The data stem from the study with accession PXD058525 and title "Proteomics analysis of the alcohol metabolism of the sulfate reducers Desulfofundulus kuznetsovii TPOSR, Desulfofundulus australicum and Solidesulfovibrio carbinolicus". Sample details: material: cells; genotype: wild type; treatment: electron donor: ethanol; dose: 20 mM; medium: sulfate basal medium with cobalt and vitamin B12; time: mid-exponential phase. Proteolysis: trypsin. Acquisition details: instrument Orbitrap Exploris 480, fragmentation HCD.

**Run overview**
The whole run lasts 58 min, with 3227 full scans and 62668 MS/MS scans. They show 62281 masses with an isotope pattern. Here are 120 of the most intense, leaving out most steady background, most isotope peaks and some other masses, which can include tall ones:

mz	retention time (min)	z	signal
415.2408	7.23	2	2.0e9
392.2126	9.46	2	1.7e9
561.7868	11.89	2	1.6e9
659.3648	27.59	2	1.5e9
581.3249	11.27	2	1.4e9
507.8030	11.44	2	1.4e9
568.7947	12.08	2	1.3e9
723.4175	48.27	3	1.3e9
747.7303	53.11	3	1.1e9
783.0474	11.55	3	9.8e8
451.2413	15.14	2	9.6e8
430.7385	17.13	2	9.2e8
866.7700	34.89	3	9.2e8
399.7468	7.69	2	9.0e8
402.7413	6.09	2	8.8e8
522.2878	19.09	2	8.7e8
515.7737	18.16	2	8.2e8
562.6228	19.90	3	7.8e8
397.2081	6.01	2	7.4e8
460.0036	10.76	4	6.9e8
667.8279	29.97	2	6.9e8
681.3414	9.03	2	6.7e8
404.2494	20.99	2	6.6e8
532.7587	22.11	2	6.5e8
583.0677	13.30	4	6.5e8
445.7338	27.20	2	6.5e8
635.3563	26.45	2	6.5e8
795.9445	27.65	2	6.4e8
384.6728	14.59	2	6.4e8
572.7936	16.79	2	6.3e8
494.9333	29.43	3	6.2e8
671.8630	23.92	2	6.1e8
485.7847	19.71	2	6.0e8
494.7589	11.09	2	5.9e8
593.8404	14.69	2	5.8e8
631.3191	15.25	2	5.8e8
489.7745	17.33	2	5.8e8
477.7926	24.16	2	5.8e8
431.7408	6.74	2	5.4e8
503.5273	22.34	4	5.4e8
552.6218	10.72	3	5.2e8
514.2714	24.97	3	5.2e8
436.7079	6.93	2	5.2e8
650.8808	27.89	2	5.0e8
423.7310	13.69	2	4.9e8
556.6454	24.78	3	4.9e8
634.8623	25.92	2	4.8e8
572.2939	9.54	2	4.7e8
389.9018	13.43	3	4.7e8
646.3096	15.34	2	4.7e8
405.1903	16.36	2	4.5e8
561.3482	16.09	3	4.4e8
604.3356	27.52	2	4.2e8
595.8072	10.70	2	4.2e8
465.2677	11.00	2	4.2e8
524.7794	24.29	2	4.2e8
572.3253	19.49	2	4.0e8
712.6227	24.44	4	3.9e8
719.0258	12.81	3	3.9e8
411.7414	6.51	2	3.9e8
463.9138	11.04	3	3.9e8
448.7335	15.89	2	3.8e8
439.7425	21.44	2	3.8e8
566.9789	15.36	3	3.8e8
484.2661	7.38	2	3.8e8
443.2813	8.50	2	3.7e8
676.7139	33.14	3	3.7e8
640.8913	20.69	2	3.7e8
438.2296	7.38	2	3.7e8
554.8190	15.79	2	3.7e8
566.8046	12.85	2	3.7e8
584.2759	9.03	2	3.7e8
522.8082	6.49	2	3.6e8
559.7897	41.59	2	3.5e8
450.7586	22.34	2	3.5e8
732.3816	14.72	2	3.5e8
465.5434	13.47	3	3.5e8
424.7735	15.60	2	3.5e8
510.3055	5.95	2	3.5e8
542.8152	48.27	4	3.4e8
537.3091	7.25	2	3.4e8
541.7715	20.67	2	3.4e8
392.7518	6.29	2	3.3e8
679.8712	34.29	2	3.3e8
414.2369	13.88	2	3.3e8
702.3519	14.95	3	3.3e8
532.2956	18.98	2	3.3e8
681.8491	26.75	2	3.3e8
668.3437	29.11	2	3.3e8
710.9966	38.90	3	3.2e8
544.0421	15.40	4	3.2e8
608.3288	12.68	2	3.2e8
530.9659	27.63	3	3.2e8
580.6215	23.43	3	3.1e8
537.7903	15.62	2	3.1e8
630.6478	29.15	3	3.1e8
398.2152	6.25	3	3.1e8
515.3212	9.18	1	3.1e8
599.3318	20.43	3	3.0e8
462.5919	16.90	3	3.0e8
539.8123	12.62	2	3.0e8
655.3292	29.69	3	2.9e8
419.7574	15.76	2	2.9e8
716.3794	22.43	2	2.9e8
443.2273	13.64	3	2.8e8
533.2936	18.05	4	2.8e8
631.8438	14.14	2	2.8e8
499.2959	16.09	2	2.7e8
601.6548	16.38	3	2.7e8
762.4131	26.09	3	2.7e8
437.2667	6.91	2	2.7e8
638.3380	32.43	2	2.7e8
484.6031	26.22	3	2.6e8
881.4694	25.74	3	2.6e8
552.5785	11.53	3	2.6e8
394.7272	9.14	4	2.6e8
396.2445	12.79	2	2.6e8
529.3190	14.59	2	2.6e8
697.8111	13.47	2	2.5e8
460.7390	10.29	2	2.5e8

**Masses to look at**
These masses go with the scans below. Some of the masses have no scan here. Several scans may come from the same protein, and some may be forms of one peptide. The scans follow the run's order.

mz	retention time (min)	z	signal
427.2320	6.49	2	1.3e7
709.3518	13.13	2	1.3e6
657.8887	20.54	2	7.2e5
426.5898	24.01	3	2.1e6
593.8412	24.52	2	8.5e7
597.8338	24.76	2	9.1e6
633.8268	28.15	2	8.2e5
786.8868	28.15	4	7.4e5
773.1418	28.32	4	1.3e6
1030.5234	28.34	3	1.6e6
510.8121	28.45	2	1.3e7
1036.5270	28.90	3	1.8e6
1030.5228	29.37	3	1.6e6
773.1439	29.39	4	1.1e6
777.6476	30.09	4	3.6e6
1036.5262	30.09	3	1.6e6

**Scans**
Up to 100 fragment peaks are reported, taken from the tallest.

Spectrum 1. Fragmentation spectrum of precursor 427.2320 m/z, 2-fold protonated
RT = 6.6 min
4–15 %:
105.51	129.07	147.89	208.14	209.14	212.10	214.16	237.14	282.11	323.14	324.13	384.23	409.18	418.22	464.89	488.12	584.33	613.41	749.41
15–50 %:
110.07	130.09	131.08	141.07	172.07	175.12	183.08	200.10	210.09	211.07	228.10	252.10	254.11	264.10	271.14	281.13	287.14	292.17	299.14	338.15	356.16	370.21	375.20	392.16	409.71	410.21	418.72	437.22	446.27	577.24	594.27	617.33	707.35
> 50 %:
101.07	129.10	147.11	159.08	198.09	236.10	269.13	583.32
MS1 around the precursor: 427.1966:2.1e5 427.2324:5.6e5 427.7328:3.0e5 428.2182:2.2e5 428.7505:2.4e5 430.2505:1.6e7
Ranking:
  NGVHDALK, 0.98
Source protein: Large ribosomal subunit protein uL10 (rplJ, A0A4P6HP54, Solidesulfovibrio carbinolicus)
Matched peaks: 129.10 [y1-H2O]; 147.11 [y1]; 583.32 [y5]; 172.07 [b2]; 418.72 [precursor-NH3++]; 110.07 [immonium H]; 292.17 [y5++]; 370.21 [y7++]; 130.09 [y1-NH3]; 254.11 [b3-NH3]; 577.24 [b6-NH3]; 271.14 [b3]; 594.27 [b6]; 437.22 [int HDAL]; 446.27 [y4]; 707.35 [b7]; 324.13 [int HDA]; 409.18 [int GVHD]

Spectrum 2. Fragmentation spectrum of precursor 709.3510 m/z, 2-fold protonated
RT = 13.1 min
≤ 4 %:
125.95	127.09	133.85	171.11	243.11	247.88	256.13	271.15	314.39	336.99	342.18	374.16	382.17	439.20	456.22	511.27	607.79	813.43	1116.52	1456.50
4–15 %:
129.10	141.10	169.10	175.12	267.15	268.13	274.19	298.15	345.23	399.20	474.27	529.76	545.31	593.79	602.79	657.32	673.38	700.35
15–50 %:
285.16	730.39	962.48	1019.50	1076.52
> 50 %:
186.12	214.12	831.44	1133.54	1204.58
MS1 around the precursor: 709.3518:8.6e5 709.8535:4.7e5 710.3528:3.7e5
Ranking: unassigned

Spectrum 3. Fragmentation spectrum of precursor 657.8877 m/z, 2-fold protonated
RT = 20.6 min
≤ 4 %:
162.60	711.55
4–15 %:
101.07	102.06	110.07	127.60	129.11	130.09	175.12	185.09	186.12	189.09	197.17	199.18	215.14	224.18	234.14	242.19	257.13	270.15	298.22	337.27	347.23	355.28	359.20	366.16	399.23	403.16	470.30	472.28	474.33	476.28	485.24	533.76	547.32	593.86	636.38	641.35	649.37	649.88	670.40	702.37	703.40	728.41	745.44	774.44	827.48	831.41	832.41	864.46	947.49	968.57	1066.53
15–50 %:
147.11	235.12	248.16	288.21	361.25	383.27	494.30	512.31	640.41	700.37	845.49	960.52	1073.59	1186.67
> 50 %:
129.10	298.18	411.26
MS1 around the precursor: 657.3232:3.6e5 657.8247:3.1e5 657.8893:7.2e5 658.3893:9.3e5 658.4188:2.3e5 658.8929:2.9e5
Ranking:
  KIIDAAGVAELSK, 0.99
Source protein: Large ribosomal subunit protein uL10 (rplJ, A0A4P6HP54, Solidesulfovibrio carbinolicus)
Matched peaks: 129.10 [y1-H2O]; 298.18 [b6-NH3++]; 1073.59 [y11]; 960.52 [y10]; 147.11 [y1]; 1186.67 [y12]; 845.49 [y9]; 703.40 [y7]; 774.44 [y8]; 242.19 [b2]; 234.14 [y2]; 547.32 [y5]; 649.37 [precursor-NH3++]; 355.28 [b3]; 827.48 [y9-H2O]; 470.30 [b4]; 130.09 [y1-NH3]; 476.28 [y4]; 224.18 [b2-H2O]; 337.27 [b3-H2O]; 968.57 [b10]; 102.06 [immonium E]; 347.23 [y3]

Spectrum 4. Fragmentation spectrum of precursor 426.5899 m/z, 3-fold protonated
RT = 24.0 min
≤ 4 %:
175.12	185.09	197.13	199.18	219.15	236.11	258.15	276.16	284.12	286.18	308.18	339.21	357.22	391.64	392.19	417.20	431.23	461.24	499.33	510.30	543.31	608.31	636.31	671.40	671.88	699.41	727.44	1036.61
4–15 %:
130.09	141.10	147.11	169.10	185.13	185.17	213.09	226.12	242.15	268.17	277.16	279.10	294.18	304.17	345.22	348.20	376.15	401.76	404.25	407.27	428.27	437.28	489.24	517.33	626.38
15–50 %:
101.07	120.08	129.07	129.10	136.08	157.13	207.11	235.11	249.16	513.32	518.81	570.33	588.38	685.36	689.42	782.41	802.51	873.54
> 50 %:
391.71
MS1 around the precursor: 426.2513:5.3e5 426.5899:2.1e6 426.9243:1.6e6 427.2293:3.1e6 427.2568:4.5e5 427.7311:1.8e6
Ranking:
  GALYALTAIKEK, 0.99
Source protein: Large ribosomal subunit protein uL10 (rplJ, A0A4P6HP54, Solidesulfovibrio carbinolicus)
Matched peaks: 136.08 [immonium Y]; 689.42 [y6]; 101.07 [a2]; 129.10 [y1-H2O]; 802.51 [y7]; 873.54 [y8]; 588.38 [y5]; 129.07 [b2]; 518.81 [y9++]; 404.25 [y3]; 147.11 [y1]; 517.33 [y4]; 348.20 [int ALY]; 437.28 [y8++]; 242.15 [b3]; 130.09 [y1-NH3]; 345.22 [y6++]; 401.76 [y7++]; 428.27 [y8-H2O++]; 1036.61 [y9]; 258.15 [y2-H2O]; 510.30 [y9-NH3++]; 276.16 [y2]; 499.33 [y4-H2O]; 286.18 [y5-NH3++]; 357.22 [int ALTA]

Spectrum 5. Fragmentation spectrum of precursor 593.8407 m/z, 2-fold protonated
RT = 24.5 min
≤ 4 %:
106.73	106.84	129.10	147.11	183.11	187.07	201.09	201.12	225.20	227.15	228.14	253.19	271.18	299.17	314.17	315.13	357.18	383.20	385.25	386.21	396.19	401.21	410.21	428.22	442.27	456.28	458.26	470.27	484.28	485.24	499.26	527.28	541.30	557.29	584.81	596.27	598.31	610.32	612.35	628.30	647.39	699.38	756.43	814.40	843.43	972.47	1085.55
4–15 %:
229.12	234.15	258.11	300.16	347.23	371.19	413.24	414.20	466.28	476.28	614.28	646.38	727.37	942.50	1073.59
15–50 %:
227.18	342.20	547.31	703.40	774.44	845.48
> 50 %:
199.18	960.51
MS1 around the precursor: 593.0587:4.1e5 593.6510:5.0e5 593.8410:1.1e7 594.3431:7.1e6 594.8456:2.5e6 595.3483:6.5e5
Relative to scan 3, the neutral mass is about 128.09 Da lighter. The peaks in common include that scan's y3, y4, y5, y7, y8, y9, y10 and y11. Shifted by that mass: scan 3's b3 to 227.18 (b2 here), b4 to 342.20 (b3 here).
Ranking:
  IIDAAGVAELSK, 0.99
Source protein: Large ribosomal subunit protein uL10 (rplJ, A0A4P6HP54, Solidesulfovibrio carbinolicus)
Matched peaks: 960.51 [y10]; 199.18 [a2]; 703.40 [y7]; 774.44 [y8]; 227.18 [b2]; 845.48 [y9]; 342.20 [b3]; 547.31 [y5]; 1073.59 [y11]; 347.23 [y3]; 476.28 [y4]; 371.19 [int IDAA]; 300.16 [int IDA]; 234.15 [y2]; 646.38 [y6]; 229.12 [int ID]; 413.24 [b4]; 258.11 [int DAA]; 942.50 [y10-H2O]; 201.12 [int LS]; 315.13 [int DAAG]; 129.10 [y1-H2O]; 187.07 [int DA]; 541.30 [b6]; 357.18 [int GVAE]; 147.11 [y1]; 299.17 [int AAGV]; 314.17 [int AEL]; 458.26 [y4-H2O]; 385.25 [a4]; 201.09 [int AE]; 456.28 [a5]; 484.28 [b5]; 183.11 [int LS-H2O]; 401.21 [int AELS]; 756.43 [y8-H2O]; 228.14 [int AGV]

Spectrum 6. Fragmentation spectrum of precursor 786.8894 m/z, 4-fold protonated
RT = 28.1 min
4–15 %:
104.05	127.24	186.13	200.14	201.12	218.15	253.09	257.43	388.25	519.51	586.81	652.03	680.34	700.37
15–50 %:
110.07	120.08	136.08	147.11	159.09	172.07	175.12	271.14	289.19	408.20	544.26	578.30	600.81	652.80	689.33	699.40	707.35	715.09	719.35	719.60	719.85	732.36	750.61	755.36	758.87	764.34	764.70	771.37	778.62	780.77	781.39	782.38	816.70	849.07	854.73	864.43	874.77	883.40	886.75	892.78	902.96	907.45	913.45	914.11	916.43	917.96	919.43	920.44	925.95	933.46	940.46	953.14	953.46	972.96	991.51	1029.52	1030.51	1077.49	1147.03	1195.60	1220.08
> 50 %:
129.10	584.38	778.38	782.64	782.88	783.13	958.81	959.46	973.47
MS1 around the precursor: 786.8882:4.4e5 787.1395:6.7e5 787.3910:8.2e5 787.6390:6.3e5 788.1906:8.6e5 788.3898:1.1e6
Against scan 1, this peptide measures about 2291.08 Da heavier. The peaks in common include scan 1's b2, b3, b7 and y1.
Ranking:
  NGVHDALKDHLIENNGIAFGYEDPVVAAK with a calcium ion in place of two protons (+37.947 Da) (unlocalised), 0.90
Source protein: Large ribosomal subunit protein uL10 (rplJ, A0A4P6HP54, Solidesulfovibrio carbinolicus)
Matched peaks: 782.64 [precursor-NH3++++]; 973.47 [y18++ M+1]; 129.10 [y1-H2O]; 584.38 [y6]; 958.81 [y26+++]; 172.07 [b2]; 110.07 [immonium H]; 120.08 [immonium F]; 972.96 [y18++]; 719.85 [y26++++ M+2]; 719.60 [y26++++ M+1]; 271.14 [b3]; 916.43 [y17++]; 732.36 [y20+++]; 600.81 [b11++]; 689.33 [b7-H2O]; 782.38 [precursor-H2O++++]; 1029.52 [y19++]; 719.35 [y26++++]; 136.08 [immonium Y]; 289.19 [y3]; 1147.03 [y21-NH3++]; 1030.51 [y10-H2O]; 1195.60 [y11]; 886.75 [b24+++]; 933.46 [b9-NH3]; 1077.49 [b20++]; 707.35 [b7]; 874.77 [y24+++]; 408.20 [b4]; 544.26 [b10++]; 699.40 [y7]; 883.40 [b16++]; 991.51 [y9]; 147.11 [y1]; 218.15 [y2]; 388.25 [y4]; 201.12 [y2-NH3]; 253.09 [int HD]; 200.14 [y2-H2O]

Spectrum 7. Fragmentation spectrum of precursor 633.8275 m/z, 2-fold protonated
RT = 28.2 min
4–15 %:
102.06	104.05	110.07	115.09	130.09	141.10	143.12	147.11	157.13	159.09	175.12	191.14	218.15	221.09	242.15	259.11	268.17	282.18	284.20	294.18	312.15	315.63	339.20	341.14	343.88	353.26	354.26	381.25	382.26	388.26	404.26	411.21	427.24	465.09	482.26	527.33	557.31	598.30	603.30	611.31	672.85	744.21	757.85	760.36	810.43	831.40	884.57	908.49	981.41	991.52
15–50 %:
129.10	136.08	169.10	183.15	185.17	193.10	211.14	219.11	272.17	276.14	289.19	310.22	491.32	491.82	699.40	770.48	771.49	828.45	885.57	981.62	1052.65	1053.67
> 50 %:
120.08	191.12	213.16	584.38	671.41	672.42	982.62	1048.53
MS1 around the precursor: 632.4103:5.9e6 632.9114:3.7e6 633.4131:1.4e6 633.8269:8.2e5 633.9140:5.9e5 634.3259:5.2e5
Compared with scan 6, this peptide measures about 1877.89 Da lighter. The two peak together, so the shorter may have broken off the longer in the ion source. Recurring here: scan 6's y1, y2, y3, y4, y6, y7 and y9.
Ranking:
  AFGYEDPVVAAK, 0.99
Source protein: Large ribosomal subunit protein uL10 (rplJ, A0A4P6HP54, Solidesulfovibrio carbinolicus)
Matched peaks: 191.12 [a2]; 120.08 [immonium F]; 1048.53 [y10]; 584.38 [y6]; 828.45 [y8]; 219.11 [b2]; 136.08 [immonium Y]; 129.10 [y1-H2O]; 276.14 [b3]; 699.40 [y7]; 289.19 [y3]; 991.52 [y9]; 130.09 [y1-NH3]; 218.15 [y2]; 388.26 [y4]; 147.11 [y1]; 242.15 [int VAA]; 810.43 [y8-H2O]; 312.15 [int DPV]; 102.06 [immonium E]

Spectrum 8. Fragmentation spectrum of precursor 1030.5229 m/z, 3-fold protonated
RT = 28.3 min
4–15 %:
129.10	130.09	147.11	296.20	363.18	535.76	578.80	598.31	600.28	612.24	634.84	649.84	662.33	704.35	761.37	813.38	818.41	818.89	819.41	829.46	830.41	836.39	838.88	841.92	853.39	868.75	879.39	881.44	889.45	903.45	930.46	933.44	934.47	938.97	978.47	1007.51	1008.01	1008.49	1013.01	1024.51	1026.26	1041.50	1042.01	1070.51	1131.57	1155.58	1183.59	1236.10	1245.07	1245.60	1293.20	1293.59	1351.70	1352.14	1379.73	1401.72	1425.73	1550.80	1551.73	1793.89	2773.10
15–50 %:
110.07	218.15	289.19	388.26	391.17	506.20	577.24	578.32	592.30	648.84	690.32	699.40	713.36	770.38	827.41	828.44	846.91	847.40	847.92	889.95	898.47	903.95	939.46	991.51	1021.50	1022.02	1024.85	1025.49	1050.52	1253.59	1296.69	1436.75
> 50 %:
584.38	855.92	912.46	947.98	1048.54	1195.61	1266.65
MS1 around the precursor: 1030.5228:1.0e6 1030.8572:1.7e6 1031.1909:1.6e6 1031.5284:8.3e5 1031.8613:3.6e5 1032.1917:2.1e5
Against scan 6, the neutral mass is about 54.98 Da lighter. Shared peaks include that scan's y1, y2, y3, y4, y6, y7, y9 and y11. Moved by the same mass, divided by the ion's charge: that scan's b16++ to 855.92.
Ranking:
  N[-17.0265]GVHDALKDHLIENNGIAFGYEDPVVAAK, 0.70
  something unlisted, 0.30
Source protein: Large ribosomal subunit protein uL10 (rplJ, A0A4P6HP54, Solidesulfovibrio carbinolicus), if the peptide is right
Matched peaks: 1266.65 [y12]; 855.92 [b16++]; 584.38 [y6]; 1048.54 [y10]; 912.46 [b17++]; 947.98 [b18++]; 1195.61 [y11]; 847.40 [b16-NH3++]; 592.30 [b11++]; 506.20 [b5]; 903.95 [b17-NH3++]; 289.19 [y3]; 391.17 [b4]; 577.24 [b6]; 648.84 [b12++]; 827.41 [b15++]; 828.44 [y8]; 1253.59 [b23++]; 713.36 [b13++]; 939.46 [b18-NH3++]; 1021.50 [b19++]; 991.51 [y9]; 690.32 [b7]; 1296.69 [b12]; 1024.85 [precursor-NH3+++]; 699.40 [y7]; 110.07 [immonium H]; 1436.75 [y14]; 770.38 [b14++]; 388.26 [y4]; 218.15 [y2]; 846.91 [b16-H2O++]; 1183.59 [b11]; 1013.01 [b19-NH3++]; 129.10 [y1-H2O]; 1245.07 [b23-NH3++]; 147.11 [y1]; 1070.51 [b10]; 1379.73 [y13]; 903.45 [b17-H2O++]; 1131.57 [b21++]; 818.89 [b15-NH3++]; 1793.89 [y17]; 938.97 [b18-H2O++]; 761.37 [b14-H2O++]; 933.44 [b9]; 296.20 [int PVV]; 130.09 [y1-NH3]; 1425.73 [b13]; 1550.80 [y15]; 704.35 [b13-H2O++]; 363.18 [a4]; 1024.51 [precursor-H2O+++]; 1041.50 [b20-NH3++]; 818.41 [b8]; 1293.59 [b24-NH3++]; 662.33 [a7]; 535.76 [b10++]; 598.31 [y11++]

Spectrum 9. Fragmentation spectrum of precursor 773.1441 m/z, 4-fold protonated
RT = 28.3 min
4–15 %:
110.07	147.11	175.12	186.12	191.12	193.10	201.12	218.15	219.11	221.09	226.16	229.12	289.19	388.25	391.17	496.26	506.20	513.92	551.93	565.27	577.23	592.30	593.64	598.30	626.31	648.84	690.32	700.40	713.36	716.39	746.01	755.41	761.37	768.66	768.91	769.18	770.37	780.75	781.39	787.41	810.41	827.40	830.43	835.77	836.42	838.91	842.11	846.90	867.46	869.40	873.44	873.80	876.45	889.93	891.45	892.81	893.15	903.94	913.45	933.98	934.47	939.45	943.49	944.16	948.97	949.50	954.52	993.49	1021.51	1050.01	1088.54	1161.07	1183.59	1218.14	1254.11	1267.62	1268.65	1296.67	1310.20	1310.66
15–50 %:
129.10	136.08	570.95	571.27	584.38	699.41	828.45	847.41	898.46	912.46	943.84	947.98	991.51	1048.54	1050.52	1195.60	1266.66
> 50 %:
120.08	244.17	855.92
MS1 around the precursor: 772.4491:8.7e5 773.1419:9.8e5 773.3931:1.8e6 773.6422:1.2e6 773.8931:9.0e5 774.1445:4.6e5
Compared with scan 6, this peptide measures about 54.98 Da lighter. Recurring here: scan 6's y1, y2, y3, y4, y6, y7, y9 and y11. Shifted by that mass, divided by the ion's charge: scan 6's b16++ to 855.92, b20++ to 1050.01.
Ranking:
  N[-17.0265]GVHDALKDHLIENNGIAFGYEDPVVAAK, 0.70
  something unlisted, 0.30
Source protein: Large ribosomal subunit protein uL10 (rplJ, A0A4P6HP54, Solidesulfovibrio carbinolicus), if the peptide is right
Matched peaks: 855.92 [b16++]; 244.17 [y5++]; 120.08 [immonium F]; 1048.54 [y10]; 584.38 [y6]; 947.98 [b18++]; 828.45 [y8]; 129.10 [y1-H2O]; 912.46 [b17++]; 136.08 [immonium Y]; 699.41 [y7]; 847.41 [b16-NH3++]; 570.95 [b16+++]; 1195.60 [y11]; 991.51 [y9]; 1266.66 [y12]; 1050.52 [b20++ M+1]; 846.90 [b16-H2O++]; 289.19 [y3]; 770.37 [b14++]; 903.94 [b17-NH3++]; 939.45 [b18-NH3++]; 577.23 [b6]; 147.11 [y1]; 1050.01 [b20++]; 191.12 [int AF-CO]; 388.25 [y4]; 551.93 [b15+++]; 598.30 [y11++]; 506.20 [b5]; 592.30 [b11++]; 193.10 [int GY-CO]; 713.36 [b13++]; 690.32 [b7]; 391.17 [b4]; 110.07 [immonium H]; 827.40 [b15++]; 218.15 [y2]; 496.26 [y9++]; 201.12 [y2-NH3]; 221.09 [int GY]; 761.37 [b14-H2O++]; 219.11 [int AF]; 1183.59 [b11]; 513.92 [b14+++]; 934.47 [b26+++]; 1021.51 [b19++]; 648.84 [b12++]; 1296.67 [b12]

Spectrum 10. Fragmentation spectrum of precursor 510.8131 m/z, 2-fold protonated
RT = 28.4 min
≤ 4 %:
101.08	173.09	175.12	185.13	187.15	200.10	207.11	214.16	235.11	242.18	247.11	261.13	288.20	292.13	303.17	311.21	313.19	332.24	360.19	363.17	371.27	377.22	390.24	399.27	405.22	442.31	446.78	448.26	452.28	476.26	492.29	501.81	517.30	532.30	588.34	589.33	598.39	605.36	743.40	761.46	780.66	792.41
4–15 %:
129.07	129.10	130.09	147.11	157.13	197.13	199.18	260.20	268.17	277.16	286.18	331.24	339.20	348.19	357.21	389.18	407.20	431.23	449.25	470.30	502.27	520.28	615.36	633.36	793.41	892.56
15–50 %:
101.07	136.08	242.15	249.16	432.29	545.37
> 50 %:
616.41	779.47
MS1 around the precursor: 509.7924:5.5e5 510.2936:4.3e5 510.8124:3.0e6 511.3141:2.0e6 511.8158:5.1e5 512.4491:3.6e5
Relative to scan 4, the neutral mass is about 257.14 Da lighter. Shared peaks include that scan's b2, b3 and y1. Shifted by that mass: that scan's y4 to 260.20 (y2 here), y5 to 331.24 (y3 here), y6 to 432.29 (y4 here), y7 to 545.37 (y5 here), y8 to 616.41 (y6 here).
Ranking:
  GALYALTAIK, 0.99
Source protein: Large ribosomal subunit protein uL10 (rplJ, A0A4P6HP54, Solidesulfovibrio carbinolicus)
Matched peaks: 779.47 [y7]; 616.41 [y6]; 136.08 [immonium Y]; 242.15 [b3]; 545.37 [y5]; 249.16 [int LY-CO]; 101.07 [a2]; 432.29 [y4]; 147.11 [y1]; 892.56 [y8]; 129.07 [b2]; 357.21 [int ALTA]; 331.24 [y3]; 260.20 [y2]; 277.16 [int LY]; 268.17 [int ALT-H2O]; 157.13 [int AL-CO]; 348.19 [int ALY]; 286.18 [int ALT]; 130.09 [y1-NH3]; 129.10 [y1-H2O]; 449.25 [int YALT]; 377.22 [a4]; 501.81 [precursor-H2O++]; 235.11 [int YA]; 390.24 [y7++]; 207.11 [int YA-CO]; 761.46 [y7-H2O]; 185.13 [int AL]; 405.22 [b4]; 399.27 [int LTAI]; 598.39 [y6-H2O]; 173.09 [int TA]; 214.16 [a3]; 476.26 [b5]; 448.26 [a5]; 446.78 [y8++]

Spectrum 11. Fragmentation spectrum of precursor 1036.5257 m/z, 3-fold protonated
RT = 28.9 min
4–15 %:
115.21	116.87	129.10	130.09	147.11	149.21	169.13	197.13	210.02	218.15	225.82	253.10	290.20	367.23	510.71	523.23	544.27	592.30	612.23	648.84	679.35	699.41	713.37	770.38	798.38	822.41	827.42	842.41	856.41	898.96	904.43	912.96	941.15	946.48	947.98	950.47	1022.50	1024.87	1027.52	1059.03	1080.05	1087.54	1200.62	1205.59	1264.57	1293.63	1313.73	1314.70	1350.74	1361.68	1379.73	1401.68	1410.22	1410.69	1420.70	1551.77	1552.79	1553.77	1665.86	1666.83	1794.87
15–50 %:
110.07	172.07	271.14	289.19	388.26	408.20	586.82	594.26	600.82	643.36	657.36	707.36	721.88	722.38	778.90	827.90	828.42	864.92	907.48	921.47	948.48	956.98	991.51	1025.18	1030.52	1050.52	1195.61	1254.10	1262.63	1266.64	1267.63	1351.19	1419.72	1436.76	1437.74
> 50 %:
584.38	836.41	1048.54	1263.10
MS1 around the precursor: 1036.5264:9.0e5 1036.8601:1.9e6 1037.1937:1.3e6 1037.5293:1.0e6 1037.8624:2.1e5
Against scan 6, this peptide measures about 36.97 Da lighter. The peaks in common include that scan's y1, y2, y3, y4, y6, y7, y9 and y11. Moved by the same mass, divided by the ion's charge: scan 6's b16++ to 864.92, y26+++ to 946.48.
Ranking:
  NGVHDALKDHLIENN[+0.9840]GIAFGYEDPVVAAK, 0.98
Source protein: Large ribosomal subunit protein uL10 (rplJ, A0A4P6HP54, Solidesulfovibrio carbinolicus)
Matched peaks: 584.38 [y6]; 1048.54 [y10]; 836.41 [b15++]; 1266.64 [y12]; 921.47 [b17++]; 1195.61 [y11]; 657.36 [b12++]; 956.98 [b18++]; 600.82 [b11++]; 289.19 [y3]; 1436.76 [y14]; 1030.52 [b19++]; 722.38 [b13++ M+1]; 864.92 [b16++]; 721.88 [b13++]; 271.14 [b3]; 827.90 [b15-NH3++]; 388.26 [y4]; 778.90 [b14++]; 172.07 [b2]; 1419.72 [y14-NH3]; 948.48 [b18-NH3++]; 408.20 [b4]; 1050.52 [b20-NH3++]; 594.26 [b6]; 1254.10 [b23-NH3++]; 707.36 [b7]; 110.07 [immonium H]; 991.51 [y9]; 218.15 [y2]; 1410.69 [y26-NH3++]; 856.41 [b16-NH3++]; 523.23 [b5]; 912.96 [b17-NH3++]; 770.38 [b14-NH3++]; 1200.62 [b11]; 946.48 [y26+++]; 1379.73 [y13]; 592.30 [b11-NH3++]; 947.98 [b18-H2O++]; 950.47 [b9]; 1551.77 [y15]; 147.11 [y1]; 827.42 [b15-H2O++]; 1059.03 [b20++]; 699.41 [y7]; 1410.22 [y26-H2O++]; 1401.68 [b26-NH3++]; 648.84 [b12-NH3++]; 713.37 [b13-NH3++]; 367.23 [int PVVA]; 1794.87 [y17]; 197.13 [int PV]; 253.10 [int HD]; 544.27 [b10++]; 1087.54 [b10]; 679.35 [a7]; 129.10 [y1-H2O]; 169.13 [int PV-CO]; 130.09 [y1-NH3]

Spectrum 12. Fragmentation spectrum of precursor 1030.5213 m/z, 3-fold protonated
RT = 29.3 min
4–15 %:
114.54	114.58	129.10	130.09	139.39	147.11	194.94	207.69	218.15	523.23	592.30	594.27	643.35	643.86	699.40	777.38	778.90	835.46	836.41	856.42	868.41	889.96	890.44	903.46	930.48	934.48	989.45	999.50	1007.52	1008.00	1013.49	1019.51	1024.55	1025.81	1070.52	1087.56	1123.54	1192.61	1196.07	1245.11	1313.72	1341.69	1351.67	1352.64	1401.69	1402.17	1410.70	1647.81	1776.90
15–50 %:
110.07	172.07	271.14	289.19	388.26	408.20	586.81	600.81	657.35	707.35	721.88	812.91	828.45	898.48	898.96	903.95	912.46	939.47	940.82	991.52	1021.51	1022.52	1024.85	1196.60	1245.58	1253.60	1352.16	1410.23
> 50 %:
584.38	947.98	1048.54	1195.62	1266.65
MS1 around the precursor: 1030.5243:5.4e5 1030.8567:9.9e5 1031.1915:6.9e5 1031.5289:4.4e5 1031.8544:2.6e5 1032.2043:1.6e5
Compared with scan 11, the neutral mass is about 18.01 Da lighter. The peaks in common include scan 11's y3, y4, y6, y7, y9, y10, y11 and y12. Moved by the same mass, divided by the ion's charge: scan 11's b17++ to 912.46, b18++ to 947.98, b19++ to 1021.51.
Ranking:
  NGVHDALKDHLIENN[-17.0265]GIAFGYEDPVVAAK, 0.65
  NGVHDALKDHLIEN[-17.0265]NGIAFGYEDPVVAAK, 0.10
  something unlisted, 0.25
Localization is not certain.
Source protein: Large ribosomal subunit protein uL10 (rplJ, A0A4P6HP54, Solidesulfovibrio carbinolicus), if the peptide is right
Matched peaks, assuming the first: 584.38 [y6]; 1048.54 [y10]; 947.98 [b18++]; 1266.65 [y12]; 1195.62 [y11]; 1253.60 [b23++]; 1021.51 [b19++]; 912.46 [b17++]; 1024.85 [precursor-NH3+++]; 657.35 [b12++]; 289.19 [y3]; 600.81 [b11++]; 388.26 [y4]; 939.47 [b18-NH3++]; 721.88 [b13++]; 271.14 [b3]; 172.07 [b2]; 991.52 [y9]; 903.95 [b17-NH3++]; 110.07 [immonium H]; 707.35 [b7]; 1352.16 [b25++ M+1]; 408.20 [b4]; 828.45 [y8]; 1410.23 [y26++]; 699.40 [y7]; 218.15 [y2]; 147.11 [y1]; 594.27 [b6]; 1341.69 [y25++]; 129.10 [y1-H2O]; 523.23 [b5]; 1401.69 [y26-NH3++]; 592.30 [b11-NH3++]; 1313.72 [b12]; 1647.81 [y16]; 1196.07 [b22++]; 1351.67 [b25++]; 1087.56 [b10]; 1070.52 [y20++]; 130.09 [y1-NH3]; 778.90 [b14++]; 903.46 [b17-H2O++]; 835.46 [b8]

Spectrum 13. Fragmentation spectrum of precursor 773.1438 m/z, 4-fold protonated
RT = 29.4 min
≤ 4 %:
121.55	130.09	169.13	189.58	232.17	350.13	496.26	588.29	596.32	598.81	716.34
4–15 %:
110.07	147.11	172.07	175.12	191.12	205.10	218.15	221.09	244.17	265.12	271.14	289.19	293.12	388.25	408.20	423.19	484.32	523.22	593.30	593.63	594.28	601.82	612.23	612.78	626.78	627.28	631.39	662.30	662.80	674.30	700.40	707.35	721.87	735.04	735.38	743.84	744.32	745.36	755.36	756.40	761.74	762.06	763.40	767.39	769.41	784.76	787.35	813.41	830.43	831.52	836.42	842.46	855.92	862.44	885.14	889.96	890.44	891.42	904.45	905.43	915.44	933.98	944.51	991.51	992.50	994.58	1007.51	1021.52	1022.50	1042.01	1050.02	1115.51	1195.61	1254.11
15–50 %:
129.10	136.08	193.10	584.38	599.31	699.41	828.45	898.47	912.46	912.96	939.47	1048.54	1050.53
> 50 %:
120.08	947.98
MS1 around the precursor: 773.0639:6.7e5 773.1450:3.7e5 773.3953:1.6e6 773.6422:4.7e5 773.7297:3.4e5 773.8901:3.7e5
Against scan 11, the neutral mass is about 18.01 Da lighter. The peaks in common include scan 11's y2, y3, y4, y6, y7, y9, y10 and y11. Moved by the same mass, divided by the ion's charge: scan 11's b16++ to 855.92, b17++ to 912.46, b18++ to 947.98, b19++ to 1021.52, b20++ to 1050.02.
Ranking:
  NGVHDALKDHLIENN[-17.0265]GIAFGYEDPVVAAK, 0.55
  NGVHDALKDHLIEN[-17.0265]NGIAFGYEDPVVAAK, 0.15
  something unlisted, 0.30
Localization is not certain.
Source protein: Large ribosomal subunit protein uL10 (rplJ, A0A4P6HP54, Solidesulfovibrio carbinolicus), if the peptide is right
Matched peaks, assuming the first: 120.08 [immonium F]; 947.98 [b18++]; 136.08 [immonium Y]; 1048.54 [y10]; 912.96 [b17++ M+1]; 584.38 [y6]; 828.45 [y8]; 912.46 [b17++]; 699.41 [y7]; 129.10 [y1-H2O]; 193.10 [int GY-CO]; 939.47 [b18-NH3++]; 991.51 [y9]; 244.17 [y5++]; 289.19 [y3]; 1050.02 [b20++]; 767.39 [y15++]; 388.25 [y4]; 218.15 [y2]; 992.50 [y28+++]; 1021.52 [b19++]; 110.07 [immonium H]; 523.22 [b5]; 721.87 [b13++]; 1195.61 [y11]; 147.11 [y1]; 408.20 [b4]; 221.09 [int GY]; 707.35 [b7]; 855.92 [b16++]; 271.14 [b3]; 172.07 [b2]; 130.09 [y1-NH3]; 496.26 [y9++]

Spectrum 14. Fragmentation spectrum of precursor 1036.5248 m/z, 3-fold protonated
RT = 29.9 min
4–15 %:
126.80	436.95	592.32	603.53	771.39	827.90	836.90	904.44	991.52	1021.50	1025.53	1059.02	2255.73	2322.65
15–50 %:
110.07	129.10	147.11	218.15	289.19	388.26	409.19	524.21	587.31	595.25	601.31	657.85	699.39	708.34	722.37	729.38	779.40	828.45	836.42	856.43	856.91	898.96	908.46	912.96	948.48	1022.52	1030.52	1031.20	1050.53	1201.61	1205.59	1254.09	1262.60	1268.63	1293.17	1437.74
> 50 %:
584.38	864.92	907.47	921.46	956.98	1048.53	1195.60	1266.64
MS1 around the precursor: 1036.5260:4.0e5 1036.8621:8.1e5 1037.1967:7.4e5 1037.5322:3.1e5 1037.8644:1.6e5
The same precursor as scan 11. A modification may sit on another residue here, which would move the fragments between the two sites. Shared peaks include scan 11's y3, y4, y6, y7, y9, y10, y11 and y12.
Ranking:
  N[+0.9840]GVHDALKDHLIENNGIAFGYEDPVVAAK, 0.85
  something unlisted, 0.15
Source protein: Large ribosomal subunit protein uL10 (rplJ, A0A4P6HP54, Solidesulfovibrio carbinolicus)
Matched peaks: 1266.64 [y12]; 864.92 [b16++]; 584.38 [y6]; 956.98 [b18++]; 1048.53 [y10]; 921.46 [b17++]; 1195.60 [y11]; 1030.52 [b19++]; 836.42 [b8]; 289.19 [y3]; 657.85 [b12++]; 708.34 [b7]; 388.26 [y4]; 409.19 [b4]; 948.48 [b18-NH3++]; 912.96 [b17-NH3++]; 1262.60 [b23++]; 601.31 [b11++]; 828.45 [y8]; 524.21 [b5]; 595.25 [b6]; 779.40 [b14++]; 722.37 [b13++]; 147.11 [y1]; 699.39 [y7]; 1201.61 [b11]; 129.10 [y1-H2O]; 1050.53 [b20-NH3++]; 1254.09 [b23-NH3++]; 218.15 [y2]; 110.07 [immonium H]; 1059.02 [b20++]; 991.52 [y9]; 1021.50 [b19-H2O++]; 827.90 [b15-NH3++]

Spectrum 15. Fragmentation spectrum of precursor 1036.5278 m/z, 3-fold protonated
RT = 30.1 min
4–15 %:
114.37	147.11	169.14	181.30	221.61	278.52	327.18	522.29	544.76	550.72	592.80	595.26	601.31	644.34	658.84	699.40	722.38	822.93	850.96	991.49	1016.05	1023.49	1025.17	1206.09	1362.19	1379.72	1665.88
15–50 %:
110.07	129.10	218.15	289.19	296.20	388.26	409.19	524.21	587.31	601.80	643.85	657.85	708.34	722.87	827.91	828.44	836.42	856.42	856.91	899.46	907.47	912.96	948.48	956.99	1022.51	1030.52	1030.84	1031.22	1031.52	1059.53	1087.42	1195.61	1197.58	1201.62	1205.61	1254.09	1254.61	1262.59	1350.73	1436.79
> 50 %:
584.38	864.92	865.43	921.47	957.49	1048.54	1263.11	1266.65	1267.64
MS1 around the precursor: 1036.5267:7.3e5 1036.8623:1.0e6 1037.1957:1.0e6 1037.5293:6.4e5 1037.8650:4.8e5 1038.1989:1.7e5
Same precursor as scan 11. A modification may sit on another residue here, which would move the fragments between the two sites. Shared peaks include that scan's y4, y6, y7, y9, y10, y11, y12 and y13.
Ranking:
  N[+0.9840]GVHDALKDHLIENNGIAFGYEDPVVAAK, 0.90
Source protein: Large ribosomal subunit protein uL10 (rplJ, A0A4P6HP54, Solidesulfovibrio carbinolicus)
Matched peaks: 584.38 [y6]; 1267.64 [y12 M+1]; 1048.54 [y10]; 1266.65 [y12]; 865.43 [b16++ M+1]; 921.47 [b17++]; 864.92 [b16++]; 1031.52 [y10-NH3]; 1195.61 [y11]; 657.85 [b12++]; 289.19 [y3]; 912.96 [b17-NH3++]; 956.99 [b18++]; 948.48 [b18-NH3++]; 856.91 [b16-NH3++ M+1]; 110.07 [immonium H]; 836.42 [b8]; 1030.52 [b19++]; 409.19 [b4]; 388.26 [y4]; 1254.09 [b23-NH3++]; 856.42 [b16-NH3++]; 708.34 [b7]; 1030.84 [precursor-NH3+++]; 828.44 [y8]; 524.21 [b5]; 1201.62 [b11]; 129.10 [y1-H2O]; 1262.59 [b23++]; 296.20 [int PVV]; 218.15 [y2]; 827.91 [b15-NH3++]; 544.76 [b10++]; 991.49 [y9]; 147.11 [y1]; 722.38 [b13++]; 1379.72 [y13]; 592.80 [b11-NH3++]; 595.26 [b6]; 601.31 [b11++]; 699.40 [y7]

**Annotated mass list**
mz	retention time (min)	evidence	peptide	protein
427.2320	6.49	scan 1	NGVHDALK	rplJ
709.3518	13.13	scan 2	unlabelled	-
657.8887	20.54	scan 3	KIIDAAGVAELSK	rplJ
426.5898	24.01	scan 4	GALYALTAIKEK	rplJ
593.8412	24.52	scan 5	IIDAAGVAELSK	rplJ
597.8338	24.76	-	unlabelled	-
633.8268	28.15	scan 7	AFGYEDPVVAAK	rplJ
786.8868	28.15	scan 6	NGVHDALKDHLIENNGIAFGYEDPVVAAK, carrying a calcium ion in place of two protons (+37.947 Da) at an undetermined site	rplJ
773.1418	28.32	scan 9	N[-17.0265]GVHDALKDHLIENNGIAFGYEDPVVAAK (uncertain)	rplJ, if the peptide is right
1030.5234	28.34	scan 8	N[-17.0265]GVHDALKDHLIENNGIAFGYEDPVVAAK (uncertain)	rplJ, if the peptide is right
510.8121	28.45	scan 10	GALYALTAIK	rplJ
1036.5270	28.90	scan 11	NGVHDALKDHLIENN[+0.9840]GIAFGYEDPVVAAK	rplJ
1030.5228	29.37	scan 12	NGVHDALKDHLIENN[-17.0265]GIAFGYEDPVVAAK (uncertain)	rplJ, if the peptide is right
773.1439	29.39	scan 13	NGVHDALKDHLIENN[-17.0265]GIAFGYEDPVVAAK (uncertain)	rplJ, if the peptide is right
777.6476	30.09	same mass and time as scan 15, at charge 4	N[+0.9840]GVHDALKDHLIENNGIAFGYEDPVVAAK	rplJ
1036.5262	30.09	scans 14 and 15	N[+0.9840]GVHDALKDHLIENNGIAFGYEDPVVAAK	rplJ

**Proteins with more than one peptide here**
- Scans 1, 3, 4, 5, 6, 7, 10, 11, 14 and 15: 7 peptides of Large ribosomal subunit protein uL10 (rplJ, A0A4P6HP54, Solidesulfovibrio carbinolicus). These scans cover residues 64-92, 114-126 and 158-169 of its 173 residues. Scans 8, 9, 12 and 13 may belong here too.